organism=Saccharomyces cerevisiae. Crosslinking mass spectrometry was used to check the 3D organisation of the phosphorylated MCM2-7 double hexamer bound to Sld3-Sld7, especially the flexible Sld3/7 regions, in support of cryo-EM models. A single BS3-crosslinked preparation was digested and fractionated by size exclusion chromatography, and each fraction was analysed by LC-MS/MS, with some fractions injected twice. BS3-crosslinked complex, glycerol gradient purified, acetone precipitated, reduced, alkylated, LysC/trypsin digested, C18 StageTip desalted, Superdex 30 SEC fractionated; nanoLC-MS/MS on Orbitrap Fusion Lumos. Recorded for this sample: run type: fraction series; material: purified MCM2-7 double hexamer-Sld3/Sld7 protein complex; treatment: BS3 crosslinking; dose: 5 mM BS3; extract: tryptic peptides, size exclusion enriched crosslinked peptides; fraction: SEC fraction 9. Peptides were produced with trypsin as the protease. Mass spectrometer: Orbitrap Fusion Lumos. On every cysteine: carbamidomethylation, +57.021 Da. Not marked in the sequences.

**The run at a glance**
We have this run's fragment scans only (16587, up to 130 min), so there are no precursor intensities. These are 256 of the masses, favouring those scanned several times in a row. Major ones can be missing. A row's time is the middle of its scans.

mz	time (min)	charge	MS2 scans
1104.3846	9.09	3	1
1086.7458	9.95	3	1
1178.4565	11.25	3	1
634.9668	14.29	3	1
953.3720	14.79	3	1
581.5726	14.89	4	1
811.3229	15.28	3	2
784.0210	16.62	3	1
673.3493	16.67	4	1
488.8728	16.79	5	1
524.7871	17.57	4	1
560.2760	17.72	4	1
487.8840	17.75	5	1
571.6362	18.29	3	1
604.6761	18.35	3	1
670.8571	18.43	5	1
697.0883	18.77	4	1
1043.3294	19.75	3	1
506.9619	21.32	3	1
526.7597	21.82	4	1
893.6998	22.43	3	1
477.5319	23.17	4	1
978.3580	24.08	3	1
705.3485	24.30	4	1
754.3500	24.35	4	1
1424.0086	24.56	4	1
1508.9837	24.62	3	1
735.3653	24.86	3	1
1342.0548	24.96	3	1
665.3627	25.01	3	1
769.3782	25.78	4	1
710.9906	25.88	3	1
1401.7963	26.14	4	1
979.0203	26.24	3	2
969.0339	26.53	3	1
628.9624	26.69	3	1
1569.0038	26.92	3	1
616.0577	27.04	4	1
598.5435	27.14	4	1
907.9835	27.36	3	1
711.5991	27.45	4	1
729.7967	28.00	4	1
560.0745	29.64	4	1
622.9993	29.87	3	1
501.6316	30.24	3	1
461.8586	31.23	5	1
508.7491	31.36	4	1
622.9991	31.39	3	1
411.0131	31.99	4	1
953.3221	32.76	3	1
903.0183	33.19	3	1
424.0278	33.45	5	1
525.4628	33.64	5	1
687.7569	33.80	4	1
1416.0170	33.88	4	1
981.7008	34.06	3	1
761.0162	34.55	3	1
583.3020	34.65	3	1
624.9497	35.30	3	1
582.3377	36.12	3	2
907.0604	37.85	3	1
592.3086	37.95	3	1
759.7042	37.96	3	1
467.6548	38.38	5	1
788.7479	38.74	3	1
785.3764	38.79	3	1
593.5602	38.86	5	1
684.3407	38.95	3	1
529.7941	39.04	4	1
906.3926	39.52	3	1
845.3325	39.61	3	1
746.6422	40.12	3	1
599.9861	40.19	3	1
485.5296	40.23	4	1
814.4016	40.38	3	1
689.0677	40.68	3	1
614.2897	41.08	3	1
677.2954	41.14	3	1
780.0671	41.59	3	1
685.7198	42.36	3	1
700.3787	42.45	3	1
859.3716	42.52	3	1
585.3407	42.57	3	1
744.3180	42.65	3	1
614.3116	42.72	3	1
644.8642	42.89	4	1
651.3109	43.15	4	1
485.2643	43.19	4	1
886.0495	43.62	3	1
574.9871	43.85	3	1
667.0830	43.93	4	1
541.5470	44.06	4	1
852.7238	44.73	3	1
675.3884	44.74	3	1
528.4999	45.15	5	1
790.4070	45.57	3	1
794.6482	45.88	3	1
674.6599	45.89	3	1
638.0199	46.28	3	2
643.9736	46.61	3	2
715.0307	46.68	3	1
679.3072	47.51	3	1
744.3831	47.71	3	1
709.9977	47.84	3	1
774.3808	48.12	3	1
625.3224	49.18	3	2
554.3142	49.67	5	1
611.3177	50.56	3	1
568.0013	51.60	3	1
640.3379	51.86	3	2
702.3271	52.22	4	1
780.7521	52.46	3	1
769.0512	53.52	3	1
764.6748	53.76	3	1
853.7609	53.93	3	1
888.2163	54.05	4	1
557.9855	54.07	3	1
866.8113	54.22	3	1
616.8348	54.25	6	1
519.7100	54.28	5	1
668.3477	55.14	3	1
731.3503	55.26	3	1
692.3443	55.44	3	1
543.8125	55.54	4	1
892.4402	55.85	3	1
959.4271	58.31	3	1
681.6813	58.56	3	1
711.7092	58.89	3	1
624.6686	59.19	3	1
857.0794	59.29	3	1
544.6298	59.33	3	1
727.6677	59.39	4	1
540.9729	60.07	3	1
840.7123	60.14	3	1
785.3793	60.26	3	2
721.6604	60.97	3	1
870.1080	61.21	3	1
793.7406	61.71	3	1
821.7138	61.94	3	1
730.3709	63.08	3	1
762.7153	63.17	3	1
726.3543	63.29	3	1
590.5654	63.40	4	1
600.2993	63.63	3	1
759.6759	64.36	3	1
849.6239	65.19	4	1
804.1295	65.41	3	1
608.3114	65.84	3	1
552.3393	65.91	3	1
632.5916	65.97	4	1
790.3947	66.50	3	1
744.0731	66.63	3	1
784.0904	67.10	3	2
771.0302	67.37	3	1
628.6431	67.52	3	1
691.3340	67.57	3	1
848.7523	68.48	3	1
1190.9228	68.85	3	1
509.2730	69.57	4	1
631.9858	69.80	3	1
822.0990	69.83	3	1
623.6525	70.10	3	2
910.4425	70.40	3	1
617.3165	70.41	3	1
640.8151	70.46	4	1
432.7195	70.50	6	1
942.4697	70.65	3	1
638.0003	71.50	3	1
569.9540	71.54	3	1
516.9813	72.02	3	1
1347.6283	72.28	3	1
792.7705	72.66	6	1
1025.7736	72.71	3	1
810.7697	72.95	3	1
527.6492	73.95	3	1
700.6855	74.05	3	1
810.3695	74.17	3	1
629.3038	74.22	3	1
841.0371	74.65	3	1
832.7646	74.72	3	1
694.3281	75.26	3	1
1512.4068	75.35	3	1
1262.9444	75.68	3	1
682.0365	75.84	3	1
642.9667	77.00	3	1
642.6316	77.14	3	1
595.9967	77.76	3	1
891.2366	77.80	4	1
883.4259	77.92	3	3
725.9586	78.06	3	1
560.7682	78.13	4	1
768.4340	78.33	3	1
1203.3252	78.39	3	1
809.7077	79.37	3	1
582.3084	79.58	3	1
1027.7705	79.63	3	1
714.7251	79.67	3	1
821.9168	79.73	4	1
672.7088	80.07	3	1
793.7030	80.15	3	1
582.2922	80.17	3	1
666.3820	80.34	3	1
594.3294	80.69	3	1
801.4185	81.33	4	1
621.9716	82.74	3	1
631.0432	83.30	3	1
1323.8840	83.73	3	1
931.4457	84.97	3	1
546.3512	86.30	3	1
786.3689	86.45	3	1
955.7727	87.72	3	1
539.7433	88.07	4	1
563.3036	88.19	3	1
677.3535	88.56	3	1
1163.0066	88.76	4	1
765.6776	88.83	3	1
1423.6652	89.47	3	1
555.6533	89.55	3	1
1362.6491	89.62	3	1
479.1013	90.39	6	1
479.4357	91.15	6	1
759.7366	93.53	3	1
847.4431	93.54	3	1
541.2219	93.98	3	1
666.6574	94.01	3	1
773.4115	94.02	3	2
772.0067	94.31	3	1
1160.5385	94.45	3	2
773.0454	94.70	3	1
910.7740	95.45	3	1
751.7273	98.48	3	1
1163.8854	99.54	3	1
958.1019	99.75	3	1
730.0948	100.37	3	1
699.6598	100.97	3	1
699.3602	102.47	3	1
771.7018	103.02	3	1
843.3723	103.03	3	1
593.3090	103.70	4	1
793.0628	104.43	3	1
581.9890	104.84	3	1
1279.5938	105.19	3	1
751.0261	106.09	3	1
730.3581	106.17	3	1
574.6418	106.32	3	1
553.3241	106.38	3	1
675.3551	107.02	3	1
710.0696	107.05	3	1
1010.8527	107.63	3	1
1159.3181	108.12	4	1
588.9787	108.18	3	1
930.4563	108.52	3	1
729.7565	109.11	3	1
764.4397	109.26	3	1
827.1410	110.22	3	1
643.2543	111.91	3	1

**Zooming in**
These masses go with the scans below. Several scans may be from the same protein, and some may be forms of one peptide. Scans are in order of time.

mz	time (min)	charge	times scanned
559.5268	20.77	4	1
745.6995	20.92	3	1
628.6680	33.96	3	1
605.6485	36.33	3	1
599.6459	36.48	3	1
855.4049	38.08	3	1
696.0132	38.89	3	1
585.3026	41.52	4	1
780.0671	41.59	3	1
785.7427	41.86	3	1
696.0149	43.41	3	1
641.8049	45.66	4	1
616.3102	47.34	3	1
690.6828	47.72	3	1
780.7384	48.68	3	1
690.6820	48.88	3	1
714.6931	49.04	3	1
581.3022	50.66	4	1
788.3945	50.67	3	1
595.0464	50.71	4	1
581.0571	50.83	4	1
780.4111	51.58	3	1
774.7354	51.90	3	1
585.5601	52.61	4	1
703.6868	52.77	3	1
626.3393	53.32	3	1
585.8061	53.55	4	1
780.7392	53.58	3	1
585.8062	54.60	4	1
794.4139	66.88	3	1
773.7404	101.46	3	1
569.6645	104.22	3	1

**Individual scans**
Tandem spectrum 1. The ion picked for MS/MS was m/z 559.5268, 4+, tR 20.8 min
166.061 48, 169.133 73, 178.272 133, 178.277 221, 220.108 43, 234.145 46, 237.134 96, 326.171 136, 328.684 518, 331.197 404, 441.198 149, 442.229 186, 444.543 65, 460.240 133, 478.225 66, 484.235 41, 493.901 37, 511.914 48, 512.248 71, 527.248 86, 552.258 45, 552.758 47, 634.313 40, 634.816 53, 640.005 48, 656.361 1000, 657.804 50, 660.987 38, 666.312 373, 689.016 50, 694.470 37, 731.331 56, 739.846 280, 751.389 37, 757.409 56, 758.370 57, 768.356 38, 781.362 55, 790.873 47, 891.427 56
Candidates:
#1 VHM(+15.99)HNKQPDLDFTPVEPSK - 85%
#2 VHMH(+15.99)NKQPDLDFTPVEPSK - 10%
Fragment ions, assuming the first:
y2: 234.145
y3: 331.197
y4: 460.240
y6: 656.361
y6++: 328.684
y7: 757.409
b2: 237.134
b7: 891.427
b9++: 552.258
b11++: 666.312
b11+++: 444.543
b12++: 739.846
b13+++: 527.248
y4-H2O: 442.229
b11-NH3++: 657.804
b12-NH3++: 731.331
b13-H2O++: 781.362
int. PDL: 326.171
int. PDLD: 441.198
b9++ isotope: 552.758

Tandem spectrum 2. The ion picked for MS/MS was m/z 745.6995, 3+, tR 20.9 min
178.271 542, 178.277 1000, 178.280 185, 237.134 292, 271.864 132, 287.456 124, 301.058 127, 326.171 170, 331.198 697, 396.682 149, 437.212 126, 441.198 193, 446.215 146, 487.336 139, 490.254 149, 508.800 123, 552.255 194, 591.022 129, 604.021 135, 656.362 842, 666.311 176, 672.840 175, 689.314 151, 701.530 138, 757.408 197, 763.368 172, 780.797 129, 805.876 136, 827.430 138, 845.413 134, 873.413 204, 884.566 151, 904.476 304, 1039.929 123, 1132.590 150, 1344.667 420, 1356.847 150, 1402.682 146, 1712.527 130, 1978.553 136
The same neutral mass as scan 1, in a different charge state and at about the same time. The peaks in common include that scan's b2, b9++, b11++, y3, y6 and y7.
Candidates:
#1 VHM(+15.99)HNKQPDLDFTPVEPSK - 80%
#2 VHMH(+15.99)NKQPDLDFTPVEPSK - 5%
Fragment ions, assuming the first:
y3: 331.198
y6: 656.362
y7: 757.408
y8: 904.476
y10: 1132.590
y12: 1344.667
y12++: 672.840
b2: 237.134
b6: 763.368
b7++: 446.215
b9++: 552.255
b11++: 666.311
b7-CH4SO: 827.430
b7-H2O: 873.413
b7-H2O++: 437.212
int. PDL: 326.171
int. PDLD: 441.198
int. PDLDFT: 689.314

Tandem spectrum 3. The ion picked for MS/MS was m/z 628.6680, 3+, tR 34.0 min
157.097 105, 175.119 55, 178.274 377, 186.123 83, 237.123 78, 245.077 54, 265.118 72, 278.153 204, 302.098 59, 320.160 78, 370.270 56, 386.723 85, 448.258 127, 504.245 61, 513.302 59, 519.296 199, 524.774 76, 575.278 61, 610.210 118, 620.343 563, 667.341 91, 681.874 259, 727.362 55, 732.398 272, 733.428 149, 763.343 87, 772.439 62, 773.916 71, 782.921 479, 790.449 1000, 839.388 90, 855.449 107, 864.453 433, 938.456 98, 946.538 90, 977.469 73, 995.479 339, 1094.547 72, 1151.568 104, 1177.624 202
Candidates:
#1 GVYTTGKGSSGVGLTAAVMK - 99%
Fragment ions:
y2: 278.153
y4: 448.258
y5: 519.296
y6: 620.343
y7: 733.428
y8: 790.449
y10: 946.538
y13: 1177.624
y15++: 681.874
y16++: 732.398
y17++: 782.921
y18++: 864.453
b2: 157.097
b3: 320.160
b10: 938.456
b11: 995.479
b12: 1094.547
b13: 1151.568
y8-H2O: 772.439
y8-H2O++: 386.723
y17-H2O++: 773.916
y18-H2O++: 855.449
b5-H2O: 504.245
b11-H2O: 977.469
int. GK: 186.123
int. YT-CO: 237.123
int. YT: 265.118

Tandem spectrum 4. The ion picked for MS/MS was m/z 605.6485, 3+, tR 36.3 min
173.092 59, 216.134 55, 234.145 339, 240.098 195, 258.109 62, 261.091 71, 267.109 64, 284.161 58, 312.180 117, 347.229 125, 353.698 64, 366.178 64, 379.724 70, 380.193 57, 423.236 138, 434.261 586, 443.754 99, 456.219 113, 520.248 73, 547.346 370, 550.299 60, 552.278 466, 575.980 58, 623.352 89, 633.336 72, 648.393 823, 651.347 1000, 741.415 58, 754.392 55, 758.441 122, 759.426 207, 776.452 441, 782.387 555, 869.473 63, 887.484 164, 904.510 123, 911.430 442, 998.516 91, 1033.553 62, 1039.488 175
Candidates:
#1 TAIHEVMEQQTISISK - 99%
Fragment ions:
y2: 234.145
y3: 347.229
y4: 434.261
y5: 547.346
y6: 648.393
y7: 776.452
y8: 904.510
y9: 1033.553
b2: 173.092
b4: 423.236
b5: 552.278
b6: 651.347
b7: 782.387
b8: 911.430
b8++: 456.219
b9: 1039.488
b9++: 520.248
y2-H2O: 216.134
y7-H2O: 758.441
y7-NH3: 759.426
y7-H2O++: 379.724
y8-NH3: 887.484
y8-H2O++: 443.754
b6-H2O: 633.336
a6: 623.352
a7: 754.392
int. EQ-H2O: 240.098
int. EQ: 258.109
int. ME: 261.091
int. HE: 267.109
int. HEV: 366.178
int. IHE: 380.193

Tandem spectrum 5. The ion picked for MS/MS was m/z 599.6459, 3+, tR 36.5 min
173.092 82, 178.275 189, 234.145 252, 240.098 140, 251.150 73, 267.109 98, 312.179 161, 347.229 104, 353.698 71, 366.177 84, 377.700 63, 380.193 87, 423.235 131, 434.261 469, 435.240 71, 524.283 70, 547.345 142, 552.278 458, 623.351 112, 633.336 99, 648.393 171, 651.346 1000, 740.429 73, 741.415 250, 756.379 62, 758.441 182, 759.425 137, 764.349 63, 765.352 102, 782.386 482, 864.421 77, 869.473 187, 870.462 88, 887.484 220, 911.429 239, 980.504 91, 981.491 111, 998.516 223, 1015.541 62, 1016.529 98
Candidates:
#1 TAIHEVMEQQT(-18.01)ISISK - 40%
#2 something else - 60%
Fragment ions:
y2: 234.145
y3: 347.229
y4: 434.261
y5: 547.345
y7: 758.441
y9: 1015.541
y13++: 756.379
b2: 173.092
b4: 423.235
b5: 552.278
b6: 651.346
b7: 782.386
b8: 911.429
y7-H2O: 740.429
y7-NH3: 741.415
y8-NH3: 869.473
y8-NH3++: 435.240
y9-NH3: 998.516
b6-H2O: 633.336
a5: 524.283
a6: 623.351
int. IH: 251.150
int. HE: 267.109
int. HEV: 366.177
int. IHE: 380.193

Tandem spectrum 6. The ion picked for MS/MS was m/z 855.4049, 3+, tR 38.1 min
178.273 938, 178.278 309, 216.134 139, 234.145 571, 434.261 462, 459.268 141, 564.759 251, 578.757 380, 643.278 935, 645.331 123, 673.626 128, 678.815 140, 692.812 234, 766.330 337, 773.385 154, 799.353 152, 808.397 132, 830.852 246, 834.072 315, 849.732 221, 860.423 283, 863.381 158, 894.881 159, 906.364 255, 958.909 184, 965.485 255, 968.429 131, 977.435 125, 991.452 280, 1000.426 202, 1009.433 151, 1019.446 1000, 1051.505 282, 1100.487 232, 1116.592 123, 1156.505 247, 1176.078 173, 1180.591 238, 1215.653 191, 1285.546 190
Relative to scan 4, the neutral mass is about 749.27 Da heavier. Recurring here: scan 4's y2 and y4. Shifted by that mass, divided by the ion's charge: that scan's b8++ to 830.852 (b14++ here), b9++ to 894.881 (b15++ here).
Candidates:
#1 MDESDRTAIHEVM(+15.99)EQQTISISK - 99%
Fragment ions:
y2: 234.145
y4: 434.261
y10: 1180.591
y13++: 773.385
b8: 906.364
b9: 1019.446
b10: 1156.505
b10++: 578.757
b11: 1285.546
b11++: 643.278
b12++: 692.812
b13++: 766.330
b14++: 830.852
b15++: 894.881
b16++: 958.909
b17++: 1009.433
y2-H2O: 216.134
y10-CH4SO: 1116.592
y11-CH4SO: 1215.653
b17-H2O++: 1000.426
b19-H2O++: 1100.487
a9: 991.452
precursor-CH4SO+++: 834.072
precursor-NH3+++: 849.732

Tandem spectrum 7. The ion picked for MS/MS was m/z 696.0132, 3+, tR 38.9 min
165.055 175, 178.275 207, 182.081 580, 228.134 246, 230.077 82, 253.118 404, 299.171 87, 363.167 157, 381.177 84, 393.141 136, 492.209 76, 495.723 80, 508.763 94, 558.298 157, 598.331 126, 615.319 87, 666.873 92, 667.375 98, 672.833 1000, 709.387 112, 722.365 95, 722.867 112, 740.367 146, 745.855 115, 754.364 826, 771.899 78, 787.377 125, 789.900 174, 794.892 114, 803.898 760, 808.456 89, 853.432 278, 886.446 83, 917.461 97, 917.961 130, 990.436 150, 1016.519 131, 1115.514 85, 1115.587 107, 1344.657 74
Candidates:
#1 TKRPVM(+15.99)SEAVNDYVVQAY - 95%
Fragment ions:
y1: 182.081
y2: 253.118
y3: 381.177
b9: 1016.519
b9++: 508.763
b10: 1115.587
b10++: 558.298
b11++: 615.319
b12: 1344.657
b12++: 672.833
b13++: 754.364
b14++: 803.898
b15++: 853.432
b16++: 917.461
y3-H2O: 363.167
b13-NH3++: 745.855
b14-H2O++: 794.892
int. VQ: 228.134
int. ND: 230.077
int. VQA: 299.171
int. NDY: 393.141
int. VNDY: 492.209
b16++ isotope: 917.961

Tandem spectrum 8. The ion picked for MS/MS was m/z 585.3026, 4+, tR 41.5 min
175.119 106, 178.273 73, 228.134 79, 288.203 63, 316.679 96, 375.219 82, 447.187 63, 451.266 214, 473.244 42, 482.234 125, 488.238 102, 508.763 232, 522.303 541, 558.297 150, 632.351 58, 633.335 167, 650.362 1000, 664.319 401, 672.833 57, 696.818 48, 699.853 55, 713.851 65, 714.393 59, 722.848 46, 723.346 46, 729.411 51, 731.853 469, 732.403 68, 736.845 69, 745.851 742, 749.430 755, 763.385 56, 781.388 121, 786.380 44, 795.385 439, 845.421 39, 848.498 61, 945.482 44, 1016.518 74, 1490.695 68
Relative to scan 7, the neutral mass is about 252.16 Da heavier. Recurring here: that scan's b9, b9++ and b10++.
Candidates:
#1 TKRPVM(+15.99)SEAVN(-17.03)DYVVQAYIR - 70%
#2 TKRP(+15.99)VMSEAVN(-17.03)DYVVQAYIR - 5%
#3 something else - 25%
Fragment ions, assuming the first:
y1: 175.119
y2: 288.203
y3: 451.266
y4: 522.303
y5: 650.362
y6: 749.430
y6++: 375.219
y7: 848.498
b6: 729.411
b8: 945.482
b8++: 473.244
b9: 1016.518
b9++: 508.763
b10++: 558.297
b12++: 664.319
b13: 1490.695
b13++: 745.851
b14++: 795.385
y5-NH3: 633.335
y6-NH3: 732.403
b13-H2O++: 736.845
b14-H2O++: 786.380
int. VQ: 228.134

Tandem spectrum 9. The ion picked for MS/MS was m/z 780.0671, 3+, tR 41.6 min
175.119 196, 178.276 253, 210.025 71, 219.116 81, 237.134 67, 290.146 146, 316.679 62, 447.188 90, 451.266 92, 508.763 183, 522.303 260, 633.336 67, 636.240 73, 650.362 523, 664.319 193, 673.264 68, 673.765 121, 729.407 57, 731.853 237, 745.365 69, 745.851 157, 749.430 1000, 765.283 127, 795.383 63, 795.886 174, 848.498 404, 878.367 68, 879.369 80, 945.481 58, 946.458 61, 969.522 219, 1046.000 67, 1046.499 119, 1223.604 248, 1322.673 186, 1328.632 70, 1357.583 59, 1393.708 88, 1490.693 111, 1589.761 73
Candidates:
#1 TKRPVM(+15.99)SEAVN(-17.03)DYVVQAYIR - 70%
#2 something else - 30%
Fragment ions:
y1: 175.119
y3: 451.266
y4: 522.303
y5: 650.362
y6: 749.430
y7: 848.498
y10: 1223.604
y11: 1322.673
y12: 1393.708
b6: 729.407
b8: 945.481
b9++: 508.763
b12++: 664.319
b13: 1490.693
b13++: 745.851
b14: 1589.761
b14++: 795.383
y5-NH3: 633.336

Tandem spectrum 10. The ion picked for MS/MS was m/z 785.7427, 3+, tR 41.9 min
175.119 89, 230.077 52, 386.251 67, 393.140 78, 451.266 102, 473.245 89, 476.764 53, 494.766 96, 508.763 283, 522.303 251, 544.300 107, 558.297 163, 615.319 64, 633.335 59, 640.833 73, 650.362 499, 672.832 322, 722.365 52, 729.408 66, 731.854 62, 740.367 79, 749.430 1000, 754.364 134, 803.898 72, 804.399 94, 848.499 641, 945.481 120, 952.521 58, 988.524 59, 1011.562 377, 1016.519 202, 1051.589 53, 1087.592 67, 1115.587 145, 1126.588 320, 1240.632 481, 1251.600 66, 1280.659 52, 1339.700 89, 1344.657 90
Relative to scan 7, the neutral mass is about 269.19 Da heavier. The peaks in common include that scan's b9++, b10, b10++, b11++, b12, b12++, b13++ and b14++. Shifted by that mass: that scan's y1 to 451.266 (y3 here), y2 to 522.303 (y4 here), y3 to 650.362 (y5 here).
Candidates:
#1 TKRPVM(+15.99)SEAVNDYVVQAYIR - 99%
Fragment ions:
y1: 175.119
y3: 451.266
y4: 522.303
y5: 650.362
y6: 749.430
y7: 848.499
y8: 1011.562
y9: 1126.588
y10: 1240.632
y11: 1339.700
b3: 386.251
b6: 729.408
b8: 945.481
b8++: 473.245
b9: 1016.519
b9++: 508.763
b10: 1115.587
b10++: 558.297
b11++: 615.319
b12: 1344.657
b12++: 672.832
b13++: 754.364
b14++: 803.898
y5-NH3: 633.335
b9-CH4SO: 952.521
b10-CH4SO: 1051.589
b12-CH4SO: 1280.659
a9: 988.524
a10: 1087.592
int. ND: 230.077
int. NDY: 393.140
b14++ isotope: 804.399

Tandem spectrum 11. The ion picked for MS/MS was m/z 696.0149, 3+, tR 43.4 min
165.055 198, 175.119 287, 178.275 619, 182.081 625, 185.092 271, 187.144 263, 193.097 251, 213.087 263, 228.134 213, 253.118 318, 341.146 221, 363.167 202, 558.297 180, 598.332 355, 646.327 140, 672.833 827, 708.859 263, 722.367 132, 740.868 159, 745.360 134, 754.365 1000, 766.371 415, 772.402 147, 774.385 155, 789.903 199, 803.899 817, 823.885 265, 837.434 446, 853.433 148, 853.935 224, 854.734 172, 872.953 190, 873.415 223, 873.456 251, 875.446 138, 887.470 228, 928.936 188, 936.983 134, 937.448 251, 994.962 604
The same precursor as scan 7, but 5 min later. Recurring here: scan 7's b10++, b12++, b13++, b14++, b15++, y1 and y2.
Candidates:
#1 TKRPVM(+15.99)SEAVNDYVVQAY - 85%
#2 something else - 15%
Fragment ions:
y1: 182.081
y2: 253.118
b10++: 558.297
b12++: 672.833
b13++: 754.365
b14++: 803.899
b15++: 853.433
y3-H2O: 363.167
b13-H2O++: 745.360
b15++ isotope: 853.935

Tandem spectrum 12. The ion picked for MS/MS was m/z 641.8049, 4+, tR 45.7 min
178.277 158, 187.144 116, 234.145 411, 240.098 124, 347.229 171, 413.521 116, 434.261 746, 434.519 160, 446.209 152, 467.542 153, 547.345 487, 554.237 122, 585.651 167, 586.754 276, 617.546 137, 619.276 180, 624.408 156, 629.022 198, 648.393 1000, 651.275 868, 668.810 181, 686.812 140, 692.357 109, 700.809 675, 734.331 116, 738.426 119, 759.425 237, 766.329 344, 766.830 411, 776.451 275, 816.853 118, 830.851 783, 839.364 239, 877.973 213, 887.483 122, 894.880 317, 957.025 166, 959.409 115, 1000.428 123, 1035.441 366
Same neutral mass as scan 6, in a different charge state, but 8 min later. A modification may sit on another residue here, which would move the fragments between the two sites. Shared peaks include scan 6's b13++, b14++, b15++, y2 and y4.
Candidates:
#1 M(+15.99)DESDRTAIHEVMEQQTISISK - 99%
Fragment ions:
y2: 234.145
y3: 347.229
y4: 434.261
y5: 547.345
y6: 648.393
y7: 776.451
b9: 1035.441
b10++: 586.754
b11++: 651.275
b11+++: 434.519
b12++: 700.809
b12+++: 467.542
b13++: 766.329
b14++: 830.851
b14+++: 554.237
b15++: 894.880
y7-NH3: 759.425
y8-NH3: 887.483
b17-H2O++: 1000.428
b13++ isotope: 766.830

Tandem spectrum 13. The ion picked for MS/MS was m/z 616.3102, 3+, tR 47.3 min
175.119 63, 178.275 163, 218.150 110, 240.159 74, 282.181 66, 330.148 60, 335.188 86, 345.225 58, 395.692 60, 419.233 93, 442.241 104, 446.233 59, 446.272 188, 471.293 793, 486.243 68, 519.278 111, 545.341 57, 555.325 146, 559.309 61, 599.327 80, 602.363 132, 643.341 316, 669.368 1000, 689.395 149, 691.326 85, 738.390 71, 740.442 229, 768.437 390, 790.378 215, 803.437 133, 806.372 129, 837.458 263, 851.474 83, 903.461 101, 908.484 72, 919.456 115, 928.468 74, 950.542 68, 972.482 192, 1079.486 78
Candidates:
#1 IRGDINVCLM(+31.99)GDPGVAK - 90%
Fragment ions:
y2: 218.150
y5: 471.293
y7: 643.341
y8: 806.372
y9: 919.456
y10: 1079.486
b4: 442.241
b5: 555.325
b6: 669.368
b6++: 335.188
b7: 768.437
b8: 928.468
a7: 740.442

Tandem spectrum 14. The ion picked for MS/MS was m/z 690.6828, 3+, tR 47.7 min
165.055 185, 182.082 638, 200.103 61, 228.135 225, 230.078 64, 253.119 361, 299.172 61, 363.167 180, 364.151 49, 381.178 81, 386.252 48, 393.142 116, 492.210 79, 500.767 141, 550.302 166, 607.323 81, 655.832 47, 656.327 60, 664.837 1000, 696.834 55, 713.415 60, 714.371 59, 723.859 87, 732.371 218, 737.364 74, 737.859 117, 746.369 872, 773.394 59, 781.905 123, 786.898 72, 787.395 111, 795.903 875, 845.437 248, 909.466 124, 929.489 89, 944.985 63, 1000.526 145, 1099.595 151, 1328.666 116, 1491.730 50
Relative to scan 7, the neutral mass is about 15.99 Da lighter. Recurring here: scan 7's y1, y2 and y3. Shifted by that mass, divided by the ion's charge: that scan's b9 to 1000.526, b9++ to 500.767, b10 to 1099.595, b10++ to 550.302, b11++ to 607.323.
Candidates:
#1 TKRPVMSEAVNDYVVQAY - 99%
Fragment ions:
y1: 182.082
y2: 253.119
y3: 381.178
b3: 386.252
b6: 713.415
b8: 929.489
b9: 1000.526
b9++: 500.767
b10: 1099.595
b10++: 550.302
b11++: 607.323
b12: 1328.666
b12++: 664.837
b13: 1491.730
b13++: 746.369
b14++: 795.903
b15++: 845.437
b16++: 909.466
b17++: 944.985
y3-H2O: 363.167
y3-NH3: 364.151
b12-H2O++: 655.832
b12-NH3++: 656.327
b13-H2O++: 737.364
b13-NH3++: 737.859
b14-H2O++: 786.898
b14-NH3++: 787.395
int. QA: 200.103
int. VQ: 228.135
int. ND: 230.078
int. VQA: 299.172
int. NDY: 393.142
int. VNDY: 492.210

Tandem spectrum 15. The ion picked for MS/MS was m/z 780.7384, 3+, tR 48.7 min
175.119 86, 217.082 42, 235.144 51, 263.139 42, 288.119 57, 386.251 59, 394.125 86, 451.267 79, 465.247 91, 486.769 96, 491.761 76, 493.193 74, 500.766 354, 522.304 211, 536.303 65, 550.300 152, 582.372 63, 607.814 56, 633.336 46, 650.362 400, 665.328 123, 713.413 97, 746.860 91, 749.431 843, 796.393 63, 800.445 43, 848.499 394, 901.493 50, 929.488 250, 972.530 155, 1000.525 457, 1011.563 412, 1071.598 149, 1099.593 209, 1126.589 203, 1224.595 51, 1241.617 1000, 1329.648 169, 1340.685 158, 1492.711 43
Relative to scan 10, this peptide measures about 15.01 Da lighter. Recurring here: scan 10's y1, y3, y4, y5, y6, y7, y8 and y9. Shifted by that mass, divided by the ion's charge: that scan's b11++ to 607.814, b12 to 1329.648, b12++ to 665.328, b13++ to 746.860, b14++ to 796.393.
Candidates:
#1 TKRPVMSEAVN(+0.98)DYVVQAYIR - 99%
Fragment ions:
y1: 175.119
y3: 451.267
y4: 522.304
y5: 650.362
y6: 749.431
y7: 848.499
y8: 1011.563
y9: 1126.589
y10: 1241.617
y11: 1340.685
b3: 386.251
b5: 582.372
b6: 713.413
b7: 800.445
b8: 929.488
b8++: 465.247
b9: 1000.525
b9++: 500.766
b10: 1099.593
b10++: 550.300
b11++: 607.814
b12: 1329.648
b12++: 665.328
b13: 1492.711
b13++: 746.860
b14++: 796.393
y5-NH3: 633.336
y10-NH3: 1224.595
b9-H2O++: 491.761
a8: 901.493
a9: 972.530
a10: 1071.598
int. SE: 217.082
int. YV-CO: 235.144
int. YV: 263.139
int. SEA: 288.119
int. N(+0.98)DY: 394.125
int. VN(+0.98)DY: 493.193

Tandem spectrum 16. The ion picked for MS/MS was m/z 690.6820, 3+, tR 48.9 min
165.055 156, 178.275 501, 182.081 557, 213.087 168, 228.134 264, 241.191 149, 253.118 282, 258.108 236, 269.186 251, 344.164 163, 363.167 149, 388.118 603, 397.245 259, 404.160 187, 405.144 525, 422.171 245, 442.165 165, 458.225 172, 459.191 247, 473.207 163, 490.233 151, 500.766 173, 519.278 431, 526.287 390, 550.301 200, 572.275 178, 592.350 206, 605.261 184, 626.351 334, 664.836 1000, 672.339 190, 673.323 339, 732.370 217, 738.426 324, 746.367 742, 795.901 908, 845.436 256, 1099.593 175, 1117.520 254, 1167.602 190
The same precursor as scan 14. The peaks in common include scan 14's b10, b10++, b12++, b13++, b14++, b15++, y1 and y2.
Candidates:
#1 TKRPVMSEAVNDYVVQAY - 90%
Fragment ions:
y1: 182.081
y2: 253.118
b9++: 500.766
b10: 1099.593
b10++: 550.301
b12++: 664.836
b13++: 746.367
b14++: 795.901
b15++: 845.436
y3-H2O: 363.167

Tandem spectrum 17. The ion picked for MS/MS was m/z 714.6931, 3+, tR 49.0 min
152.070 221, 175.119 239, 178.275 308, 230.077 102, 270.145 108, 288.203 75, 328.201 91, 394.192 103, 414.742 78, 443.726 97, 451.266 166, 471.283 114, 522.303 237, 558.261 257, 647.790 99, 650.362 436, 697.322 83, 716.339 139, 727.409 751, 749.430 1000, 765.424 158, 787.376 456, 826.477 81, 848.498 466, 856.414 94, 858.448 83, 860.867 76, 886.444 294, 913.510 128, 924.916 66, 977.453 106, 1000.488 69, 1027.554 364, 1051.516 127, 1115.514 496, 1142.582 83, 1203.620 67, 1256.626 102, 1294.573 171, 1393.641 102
Candidates:
#1 RPVM(+31.99)SEAVNDYVVQAYIR - 35%
#2 something else - 65%
Fragment ions:
y1: 175.119
y2: 288.203
y3: 451.266
y4: 522.303
y5: 650.362
y6: 749.430
y7: 848.498
b11: 1294.573
b11++: 647.790
b12: 1393.641
b12++: 697.322

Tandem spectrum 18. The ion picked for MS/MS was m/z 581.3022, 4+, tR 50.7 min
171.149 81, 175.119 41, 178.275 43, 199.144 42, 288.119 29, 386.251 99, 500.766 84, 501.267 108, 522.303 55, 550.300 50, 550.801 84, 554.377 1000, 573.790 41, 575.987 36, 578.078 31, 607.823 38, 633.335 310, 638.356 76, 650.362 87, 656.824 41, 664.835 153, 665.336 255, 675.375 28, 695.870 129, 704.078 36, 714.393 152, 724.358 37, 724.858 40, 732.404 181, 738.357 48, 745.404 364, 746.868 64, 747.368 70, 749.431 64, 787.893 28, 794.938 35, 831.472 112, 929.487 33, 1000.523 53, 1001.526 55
Candidates: unidentified

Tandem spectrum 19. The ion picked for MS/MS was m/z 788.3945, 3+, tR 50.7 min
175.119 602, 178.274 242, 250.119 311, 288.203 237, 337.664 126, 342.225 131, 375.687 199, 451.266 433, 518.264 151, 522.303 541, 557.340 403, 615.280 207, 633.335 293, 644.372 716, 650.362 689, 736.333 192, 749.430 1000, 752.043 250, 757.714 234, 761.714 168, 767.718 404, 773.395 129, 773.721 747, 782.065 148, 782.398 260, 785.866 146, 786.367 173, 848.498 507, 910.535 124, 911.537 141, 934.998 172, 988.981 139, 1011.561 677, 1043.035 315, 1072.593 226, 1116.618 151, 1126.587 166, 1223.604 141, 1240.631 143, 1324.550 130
Candidates: unknown

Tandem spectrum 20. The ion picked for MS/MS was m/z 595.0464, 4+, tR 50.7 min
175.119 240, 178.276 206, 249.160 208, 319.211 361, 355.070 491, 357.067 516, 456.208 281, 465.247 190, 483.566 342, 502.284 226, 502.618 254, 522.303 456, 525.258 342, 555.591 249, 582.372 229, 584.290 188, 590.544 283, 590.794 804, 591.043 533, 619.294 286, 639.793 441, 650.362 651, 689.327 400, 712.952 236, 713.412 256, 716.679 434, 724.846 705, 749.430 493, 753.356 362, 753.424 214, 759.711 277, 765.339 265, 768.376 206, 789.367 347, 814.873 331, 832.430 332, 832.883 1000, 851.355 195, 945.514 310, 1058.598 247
Against scan 10, the neutral mass is about 21.95 Da heavier. The peaks in common include scan 10's y1, y4, y5 and y6. Shifted by that mass, divided by the ion's charge: scan 10's b13++ to 765.339, b14++ to 814.873.
Candidates:
#1 TKRPVMSEAVNDYVVQAYIR + a calcium ion in place of two protons (+37.947 Da) (site open) - 90%
Fragment ions:
y1: 175.119
y4: 522.303
y5: 650.362
y6: 749.430
y10++: 639.793
y11++: 689.327
y12++: 724.846
y13++: 789.367
y14++: 832.883
y18+++: 716.679
b5: 582.372
b6: 713.412
b8++: 465.247
b12+++: 456.208
b13++: 765.339
b14++: 814.873
b16+++: 619.294
precursor-H2O++++: 590.544
precursor-NH3++++: 590.794
precursor-NH3++++ isotope: 591.043

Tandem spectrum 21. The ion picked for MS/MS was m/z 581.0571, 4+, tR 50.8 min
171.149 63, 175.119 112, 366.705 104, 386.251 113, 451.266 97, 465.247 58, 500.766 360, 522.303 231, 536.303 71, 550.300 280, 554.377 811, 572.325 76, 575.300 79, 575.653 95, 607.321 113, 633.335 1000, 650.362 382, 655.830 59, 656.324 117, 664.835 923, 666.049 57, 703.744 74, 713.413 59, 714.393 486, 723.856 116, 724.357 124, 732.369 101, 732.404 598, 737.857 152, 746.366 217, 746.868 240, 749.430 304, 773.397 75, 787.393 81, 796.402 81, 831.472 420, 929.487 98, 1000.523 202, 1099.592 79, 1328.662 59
Candidates: no reliable match

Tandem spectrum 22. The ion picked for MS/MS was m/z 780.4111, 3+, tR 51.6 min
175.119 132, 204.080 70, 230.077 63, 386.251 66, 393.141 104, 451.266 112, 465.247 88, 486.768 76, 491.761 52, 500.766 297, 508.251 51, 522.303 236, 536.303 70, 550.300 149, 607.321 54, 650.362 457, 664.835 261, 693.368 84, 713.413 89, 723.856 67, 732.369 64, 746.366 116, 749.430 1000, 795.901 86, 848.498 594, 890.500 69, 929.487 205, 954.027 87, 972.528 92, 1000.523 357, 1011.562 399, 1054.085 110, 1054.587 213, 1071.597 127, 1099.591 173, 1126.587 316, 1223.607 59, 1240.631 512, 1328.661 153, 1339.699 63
Against scan 15, the neutral mass is about 0.98 Da lighter. Shared peaks include that scan's y1, y3, y4, y5, y6, y7, y8 and y9. Moved by the same mass, divided by the ion's charge: scan 15's b11++ to 607.321, b12 to 1328.661, b12++ to 664.835, b13++ to 746.366, b14++ to 795.901.
Candidates:
#1 TKRPVMSEAVNDYVVQAYIR - 99%
Fragment ions:
y1: 175.119
y3: 451.266
y4: 522.303
y5: 650.362
y6: 749.430
y7: 848.498
y8: 1011.562
y9: 1126.587
y10: 1240.631
y11: 1339.699
b3: 386.251
b6: 713.413
b8: 929.487
b8++: 465.247
b9: 1000.523
b9++: 500.766
b10: 1099.591
b10++: 550.300
b11++: 607.321
b12: 1328.661
b12++: 664.835
b13++: 746.366
b14++: 795.901
y10-NH3: 1223.607
b9-H2O++: 491.761
a9: 972.528
a10: 1071.597
int. ND: 230.077
int. NDY: 393.141

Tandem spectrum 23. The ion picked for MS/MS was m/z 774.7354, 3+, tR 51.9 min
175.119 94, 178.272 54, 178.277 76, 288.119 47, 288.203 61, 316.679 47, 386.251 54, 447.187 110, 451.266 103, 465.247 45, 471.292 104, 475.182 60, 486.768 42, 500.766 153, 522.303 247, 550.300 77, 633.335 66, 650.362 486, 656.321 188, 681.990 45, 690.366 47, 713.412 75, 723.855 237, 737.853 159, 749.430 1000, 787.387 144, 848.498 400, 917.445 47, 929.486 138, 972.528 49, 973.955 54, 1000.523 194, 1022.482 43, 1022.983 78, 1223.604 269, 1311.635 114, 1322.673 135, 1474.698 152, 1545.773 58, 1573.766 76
Compared with scan 22, the neutral mass is about 17.03 Da lighter. The peaks in common include that scan's b9++, b10++, y1, y3, y4, y5, y6 and y7. Moved by the same mass, divided by the ion's charge: scan 22's b12 to 1311.635, b12++ to 656.321, b13++ to 737.853, b14++ to 787.387, y10 to 1223.604.
Candidates:
#1 TKRPVMSEAVN(-17.03)DYVVQAYIR - 75%
#2 something else - 25%
Fragment ions:
y1: 175.119
y2: 288.203
y3: 451.266
y4: 522.303
y5: 650.362
y6: 749.430
y7: 848.498
y10: 1223.604
y11: 1322.673
b3: 386.251
b6: 713.412
b8: 929.486
b8++: 465.247
b9: 1000.523
b9++: 500.766
b10++: 550.300
b12: 1311.635
b12++: 656.321
b13: 1474.698
b13++: 737.853
b14: 1573.766
b14++: 787.387
y5-NH3: 633.335
a9: 972.528
a14: 1545.773
int. SEA: 288.119
int. VMSE: 447.187
int. VN(-17.03)DY: 475.182

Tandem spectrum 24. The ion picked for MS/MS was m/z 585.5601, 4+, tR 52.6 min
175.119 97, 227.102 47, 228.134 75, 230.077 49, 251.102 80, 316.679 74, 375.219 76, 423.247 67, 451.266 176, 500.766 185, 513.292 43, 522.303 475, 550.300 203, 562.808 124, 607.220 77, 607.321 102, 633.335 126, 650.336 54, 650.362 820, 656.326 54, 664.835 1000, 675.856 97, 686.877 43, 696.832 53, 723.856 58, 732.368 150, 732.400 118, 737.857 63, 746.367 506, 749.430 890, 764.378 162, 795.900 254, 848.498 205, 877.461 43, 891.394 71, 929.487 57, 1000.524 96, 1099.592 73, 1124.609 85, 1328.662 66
Same neutral mass as scan 22, at another charge. Shared peaks include scan 22's b13++, b14++, y1, y3, y4, y5, y6 and y7.
Candidates:
#1 TKRPVMSEAVNDYVVQAYIR - 99%
Fragment ions:
y1: 175.119
y3: 451.266
y4: 522.303
y5: 650.362
y6: 749.430
y6++: 375.219
y7: 848.498
b8: 929.487
b9: 1000.524
b9++: 500.766
b10: 1099.592
b10++: 550.300
b11++: 607.321
b12: 1328.662
b12++: 664.835
b13++: 746.367
b14++: 795.900
y5-NH3: 633.335
y6-NH3: 732.400
b12-NH3++: 656.326
b13-NH3++: 737.857
int. VQ: 228.134
int. ND: 230.077

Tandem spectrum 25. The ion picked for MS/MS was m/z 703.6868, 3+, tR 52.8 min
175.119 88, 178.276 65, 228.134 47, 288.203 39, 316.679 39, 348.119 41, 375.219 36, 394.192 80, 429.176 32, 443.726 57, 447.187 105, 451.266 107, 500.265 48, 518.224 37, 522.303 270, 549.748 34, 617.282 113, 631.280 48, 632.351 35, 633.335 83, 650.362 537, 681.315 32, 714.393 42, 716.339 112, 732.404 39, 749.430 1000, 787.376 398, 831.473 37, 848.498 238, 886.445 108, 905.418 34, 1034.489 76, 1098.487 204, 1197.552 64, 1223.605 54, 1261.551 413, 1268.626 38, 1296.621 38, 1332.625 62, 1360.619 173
Against scan 10, the neutral mass is about 246.17 Da lighter. The peaks in common include scan 10's y1, y3, y4, y5, y6 and y7. Moved by the same mass, divided by the ion's charge: that scan's b12 to 1098.487 (b10 here), b12++ to 549.748 (b10++ here), b13++ to 631.280 (b11++ here).
Candidates:
#1 RPVM(+15.99)SEAVN(-17.03)DYVVQAYIR - 70%
#2 something else - 30%
Fragment ions:
y1: 175.119
y2: 288.203
y3: 451.266
y4: 522.303
y5: 650.362
y6: 749.430
y6++: 375.219
y7: 848.498
y10: 1223.605
b4: 500.265
b6: 716.339
b7: 787.376
b7++: 394.192
b8: 886.445
b8++: 443.726
b10: 1098.487
b10++: 549.748
b11: 1261.551
b11++: 631.280
b12: 1360.619
y5-NH3: 633.335
y6-NH3: 732.404
y7-NH3: 831.473
b10-CH4SO: 1034.489
b11-CH4SO: 1197.552
b12-CH4SO: 1296.621
a12: 1332.625
int. VQ: 228.134

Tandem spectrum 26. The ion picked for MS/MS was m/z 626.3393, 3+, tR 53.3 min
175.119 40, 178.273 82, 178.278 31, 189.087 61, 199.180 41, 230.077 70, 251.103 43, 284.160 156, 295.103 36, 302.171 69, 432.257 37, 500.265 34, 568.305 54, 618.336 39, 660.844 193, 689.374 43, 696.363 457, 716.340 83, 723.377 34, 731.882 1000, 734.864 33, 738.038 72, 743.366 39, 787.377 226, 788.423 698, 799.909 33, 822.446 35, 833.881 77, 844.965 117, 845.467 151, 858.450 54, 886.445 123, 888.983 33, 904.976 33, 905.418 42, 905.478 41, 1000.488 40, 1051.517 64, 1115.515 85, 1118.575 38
Candidates:
#1 TSILAAANPLYGRYNPR - 90%
Fragment ions:
y1: 175.119
y9++: 568.305
y11++: 660.844
y12++: 696.363
y13++: 731.882
y14++: 788.423
y15++: 844.965
b2: 189.087
b3: 302.171
y9-NH3: 1118.575
b3-H2O: 284.160
y15++ isotope: 845.467

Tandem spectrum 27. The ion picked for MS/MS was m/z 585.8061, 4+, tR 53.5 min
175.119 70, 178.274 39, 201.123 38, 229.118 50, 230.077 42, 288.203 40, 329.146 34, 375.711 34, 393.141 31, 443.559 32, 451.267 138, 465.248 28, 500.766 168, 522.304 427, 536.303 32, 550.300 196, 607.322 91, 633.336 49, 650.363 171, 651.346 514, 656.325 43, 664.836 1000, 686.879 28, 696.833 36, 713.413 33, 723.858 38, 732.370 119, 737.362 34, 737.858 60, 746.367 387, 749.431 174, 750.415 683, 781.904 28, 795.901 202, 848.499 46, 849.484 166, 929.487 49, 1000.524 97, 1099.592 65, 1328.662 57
The same neutral mass as scan 15, at another charge, but 5 min later. A modification may sit on another residue here, which would move the fragments between the two sites. The peaks in common include scan 15's b8++, b9, b9++, b10, b10++, y1, y3 and y4.
Candidates:
#1 TKRPVMSEAVNDYVVQ(+0.98)AYIR - 98%
Fragment ions:
y1: 175.119
y2: 288.203
y3: 451.267
y4: 522.304
y5: 651.346
y6: 750.415
y6++: 375.711
y7: 849.484
b6: 713.413
b8: 929.487
b8++: 465.248
b9: 1000.524
b9++: 500.766
b10: 1099.592
b10++: 550.300
b11++: 607.322
b12: 1328.662
b12++: 664.836
b12+++: 443.559
b13++: 746.367
b14++: 795.901
b12-NH3++: 656.325
b13-H2O++: 737.362
b13-NH3++: 737.858
int. VQ(+0.98)-CO: 201.123
int. VQ(+0.98): 229.118
int. ND: 230.077
int. VND: 329.146
int. NDY: 393.141

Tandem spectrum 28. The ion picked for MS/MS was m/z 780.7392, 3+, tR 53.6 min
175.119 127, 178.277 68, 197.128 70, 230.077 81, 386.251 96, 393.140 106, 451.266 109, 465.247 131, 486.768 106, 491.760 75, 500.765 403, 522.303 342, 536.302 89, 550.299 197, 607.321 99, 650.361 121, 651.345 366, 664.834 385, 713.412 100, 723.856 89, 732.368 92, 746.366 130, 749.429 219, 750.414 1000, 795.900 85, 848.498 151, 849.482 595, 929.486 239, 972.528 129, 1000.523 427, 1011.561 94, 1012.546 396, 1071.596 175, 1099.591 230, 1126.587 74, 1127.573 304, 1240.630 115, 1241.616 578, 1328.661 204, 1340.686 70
The same neutral mass as scan 27, at another charge and at about the same time. The peaks in common include that scan's b13++, b14++, y1, y3, y4, y5, y6 and y7.
Candidates:
#1 TKRPVMSEAVNDYVVQ(+0.98)AYIR - 98%
Fragment ions:
y1: 175.119
y3: 451.266
y4: 522.303
y5: 651.345
y6: 750.414
y7: 849.482
y8: 1012.546
y9: 1127.573
y10: 1241.616
y11: 1340.686
b3: 386.251
b6: 713.412
b8: 929.486
b8++: 465.247
b9: 1000.523
b9++: 500.765
b10: 1099.591
b10++: 550.299
b11++: 607.321
b12: 1328.661
b12++: 664.834
b13++: 746.366
b14++: 795.900
b9-H2O++: 491.760
a9: 972.528
a10: 1071.596
int. PV: 197.128
int. ND: 230.077
int. NDY: 393.140

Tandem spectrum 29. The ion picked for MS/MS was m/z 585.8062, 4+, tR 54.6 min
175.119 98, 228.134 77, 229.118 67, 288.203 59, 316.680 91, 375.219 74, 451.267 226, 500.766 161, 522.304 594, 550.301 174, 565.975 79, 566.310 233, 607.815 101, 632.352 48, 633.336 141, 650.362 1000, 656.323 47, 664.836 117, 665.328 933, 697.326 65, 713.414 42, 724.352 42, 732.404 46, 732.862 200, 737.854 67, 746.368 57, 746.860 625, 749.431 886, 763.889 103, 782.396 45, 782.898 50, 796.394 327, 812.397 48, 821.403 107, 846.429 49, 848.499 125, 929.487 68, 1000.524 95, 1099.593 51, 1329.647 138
The same neutral mass as scan 28, at another charge. A modification may sit on another residue here, which would move the fragments between the two sites. Shared peaks include that scan's b8, b9, b9++, b10, b10++, y1, y3 and y4.
Candidates:
#1 TKRPVMSEAVN(+0.98)DYVVQAYIR - 99%
Fragment ions:
y1: 175.119
y2: 288.203
y3: 451.267
y4: 522.304
y5: 650.362
y6: 749.431
y6++: 375.219
y7: 848.499
b6: 713.414
b8: 929.487
b9: 1000.524
b9++: 500.766
b10: 1099.593
b10++: 550.301
b11++: 607.815
b12: 1329.647
b12++: 665.328
b13++: 746.860
b14++: 796.394
y5-NH3: 633.336
y6-NH3: 732.404
b12-H2O++: 656.323
b13-H2O++: 737.854
int. VQ: 228.134

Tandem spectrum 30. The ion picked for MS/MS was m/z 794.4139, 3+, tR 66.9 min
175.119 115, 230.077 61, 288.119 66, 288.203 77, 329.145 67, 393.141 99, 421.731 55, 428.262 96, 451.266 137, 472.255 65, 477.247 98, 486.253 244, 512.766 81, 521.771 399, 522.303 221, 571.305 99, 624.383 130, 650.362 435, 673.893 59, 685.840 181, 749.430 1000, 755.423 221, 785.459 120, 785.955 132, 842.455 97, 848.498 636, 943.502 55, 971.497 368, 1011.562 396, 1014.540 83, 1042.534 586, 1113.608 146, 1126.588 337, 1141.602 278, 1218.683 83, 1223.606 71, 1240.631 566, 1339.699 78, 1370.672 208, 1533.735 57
Against scan 22, this peptide measures about 42.01 Da heavier. Shared peaks include that scan's y4, y5, y6, y7, y8, y9, y10 and y11. Moved by the same mass, divided by the ion's charge: scan 22's b3 to 428.262, b6 to 755.423, b8 to 971.497, b8++ to 486.253, b9 to 1042.534.
Candidates:
#1 TK(+42.01)RPVMSEAVNDYVVQAYIR - 85%
#2 (+42.01)-TKRPVMSEAVNDYVVQAYIR - 5%
Fragment ions, assuming the first:
y1: 175.119
y2: 288.203
y3: 451.266
y4: 522.303
y5: 650.362
y6: 749.430
y7: 848.498
y8: 1011.562
y9: 1126.588
y10: 1240.631
y11: 1339.699
b3: 428.262
b5: 624.383
b6: 755.423
b7: 842.455
b7++: 421.731
b8: 971.497
b8++: 486.253
b9: 1042.534
b9++: 521.771
b10: 1141.602
b10++: 571.305
b12: 1370.672
b12++: 685.840
b13: 1533.735
y10-NH3: 1223.606
b8-H2O++: 477.247
b9-H2O++: 512.766
a8: 943.502
a9: 1014.540
a10: 1113.608
int. ND: 230.077
int. SEA: 288.119
int. VND: 329.145
int. NDY: 393.141

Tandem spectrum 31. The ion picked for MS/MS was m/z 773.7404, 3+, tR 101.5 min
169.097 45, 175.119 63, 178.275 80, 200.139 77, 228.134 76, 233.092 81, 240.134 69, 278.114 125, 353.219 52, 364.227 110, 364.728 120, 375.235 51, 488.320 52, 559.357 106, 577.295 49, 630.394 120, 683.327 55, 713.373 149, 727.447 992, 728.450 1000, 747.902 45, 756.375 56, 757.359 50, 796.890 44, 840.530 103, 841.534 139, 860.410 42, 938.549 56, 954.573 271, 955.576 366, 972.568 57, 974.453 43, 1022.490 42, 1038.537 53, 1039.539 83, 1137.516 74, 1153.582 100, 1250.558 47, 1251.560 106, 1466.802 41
Candidates:
#1 YNPRLS(+79.97)PLDNINLPAALLSR as its M+2 isotope - 95%
#2 YNPRLS(+79.97)PLDN(+0.98)INLPAALLSR as its M+1 isotope - 5%
Fragment ions, assuming the first:
y1: 175.119
y3: 375.235
y4: 488.320
y5: 559.357
y6: 630.394
y7: 727.447
y7++: 364.227
y8: 840.530
y9: 954.573
b2: 278.114
b10: 1250.558
b6-H3PO4: 713.373
b9-H3PO4: 1038.537
int. PA: 169.097
int. NI-CO: 200.139
int. NI: 228.134
int. PAA: 240.134
int. LPAA: 353.219
y7++ isotope: 364.728
y7 isotope: 728.450
y8 isotope: 841.534
y9 isotope: 955.576
b9-H3PO4 isotope: 1039.539
b10 isotope: 1251.560

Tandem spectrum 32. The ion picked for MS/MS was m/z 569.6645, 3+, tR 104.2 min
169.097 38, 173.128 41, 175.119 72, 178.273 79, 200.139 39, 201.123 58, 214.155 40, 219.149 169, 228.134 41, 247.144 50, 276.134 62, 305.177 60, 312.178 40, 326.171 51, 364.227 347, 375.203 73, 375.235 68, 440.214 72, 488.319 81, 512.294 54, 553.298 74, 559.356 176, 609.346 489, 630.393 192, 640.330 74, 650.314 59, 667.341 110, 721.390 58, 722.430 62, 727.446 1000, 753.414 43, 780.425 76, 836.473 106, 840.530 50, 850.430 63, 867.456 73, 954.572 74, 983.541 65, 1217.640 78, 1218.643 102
Candidates:
#1 LSPLDNINLPAALLSR - 99%
Fragment ions:
y1: 175.119
y3: 375.235
y4: 488.319
y5: 559.356
y6: 630.393
y7: 727.446
y7++: 364.227
y8: 840.530
y9: 954.572
b2: 201.123
b6: 640.330
b7: 753.414
b8: 867.456
b8-NH3: 850.430
a2: 173.128
int. PA: 169.097
int. NI-CO: 200.139
int. NI: 228.134
int. PLD: 326.171
int. PLDN: 440.214
int. PLDNI: 553.298
int. PLDNIN: 667.341

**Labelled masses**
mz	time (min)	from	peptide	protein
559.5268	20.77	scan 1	VHM(+15.99)HNKQPDLDFTPVEPSK (site uncertain)	MCM7
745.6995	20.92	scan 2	VHM(+15.99)HNKQPDLDFTPVEPSK (site uncertain)	MCM7
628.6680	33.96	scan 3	GVYTTGKGSSGVGLTAAVMK	MCM7
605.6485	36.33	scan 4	TAIHEVMEQQTISISK	MCM7
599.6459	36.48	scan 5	TAIHEVMEQQT(-18.01)ISISK (only a guess)	MCM7, if the peptide is right
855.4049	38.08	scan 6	MDESDRTAIHEVM(+15.99)EQQTISISK	MCM7
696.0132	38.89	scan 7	TKRPVM(+15.99)SEAVNDYVVQAY	MCM7
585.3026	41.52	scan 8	TKRPVM(+15.99)SEAVN(-17.03)DYVVQAYIR (uncertain)	MCM7, if the peptide is right
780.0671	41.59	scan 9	TKRPVM(+15.99)SEAVN(-17.03)DYVVQAYIR (uncertain)	MCM7, if the peptide is right
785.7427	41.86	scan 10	TKRPVM(+15.99)SEAVNDYVVQAYIR	MCM7
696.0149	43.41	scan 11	TKRPVM(+15.99)SEAVNDYVVQAY	MCM7
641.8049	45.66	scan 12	M(+15.99)DESDRTAIHEVMEQQTISISK	MCM7
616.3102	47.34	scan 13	IRGDINVCLM(+31.99)GDPGVAK	MCM7
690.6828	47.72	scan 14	TKRPVMSEAVNDYVVQAY	MCM7
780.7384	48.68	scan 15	TKRPVMSEAVN(+0.98)DYVVQAYIR	MCM7
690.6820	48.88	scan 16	TKRPVMSEAVNDYVVQAY	MCM7
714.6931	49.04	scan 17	RPVM(+31.99)SEAVNDYVVQAYIR (only a guess)	MCM7, if the peptide is right
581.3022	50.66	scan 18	not assigned	-
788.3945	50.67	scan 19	not assigned	-
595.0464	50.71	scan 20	TKRPVMSEAVNDYVVQAYIR, carrying a calcium ion in place of two protons (+37.947 Da) at an undetermined site	MCM7
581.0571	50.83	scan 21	not assigned	-
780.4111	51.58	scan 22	TKRPVMSEAVNDYVVQAYIR	MCM7
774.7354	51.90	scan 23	TKRPVMSEAVN(-17.03)DYVVQAYIR (uncertain)	MCM7, if the peptide is right
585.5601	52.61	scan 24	TKRPVMSEAVNDYVVQAYIR	MCM7
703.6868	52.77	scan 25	RPVM(+15.99)SEAVN(-17.03)DYVVQAYIR (uncertain)	MCM7, if the peptide is right
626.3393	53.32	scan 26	TSILAAANPLYGRYNPR	MCM7
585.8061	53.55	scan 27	TKRPVMSEAVNDYVVQ(+0.98)AYIR	MCM7
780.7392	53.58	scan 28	TKRPVMSEAVNDYVVQ(+0.98)AYIR	MCM7
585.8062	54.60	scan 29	TKRPVMSEAVN(+0.98)DYVVQAYIR	MCM7
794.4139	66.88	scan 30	TK(+42.01)RPVMSEAVNDYVVQAYIR (site uncertain)	MCM7
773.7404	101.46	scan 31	YNPRLS(+79.97)PLDNINLPAALLSR as its M+2 isotope	MCM7
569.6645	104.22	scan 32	LSPLDNINLPAALLSR	MCM7

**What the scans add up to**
- Scans 1, 2, 3, 4, 6, 7, 10, 11, 12, 13, 14, 15, 16, 20, 22, 24, 26, 27, 28, 29, 30, 31 and 32: 10 peptides of DNA replication licensing factor MCM7 (MCM7, P38132). These scans cover residues 450-466, 480-499, 529-550, 561-593, 619-637 and 647-666 of its 845 residues. Scans 5, 8, 9, 17, 23 and 25 may belong here too.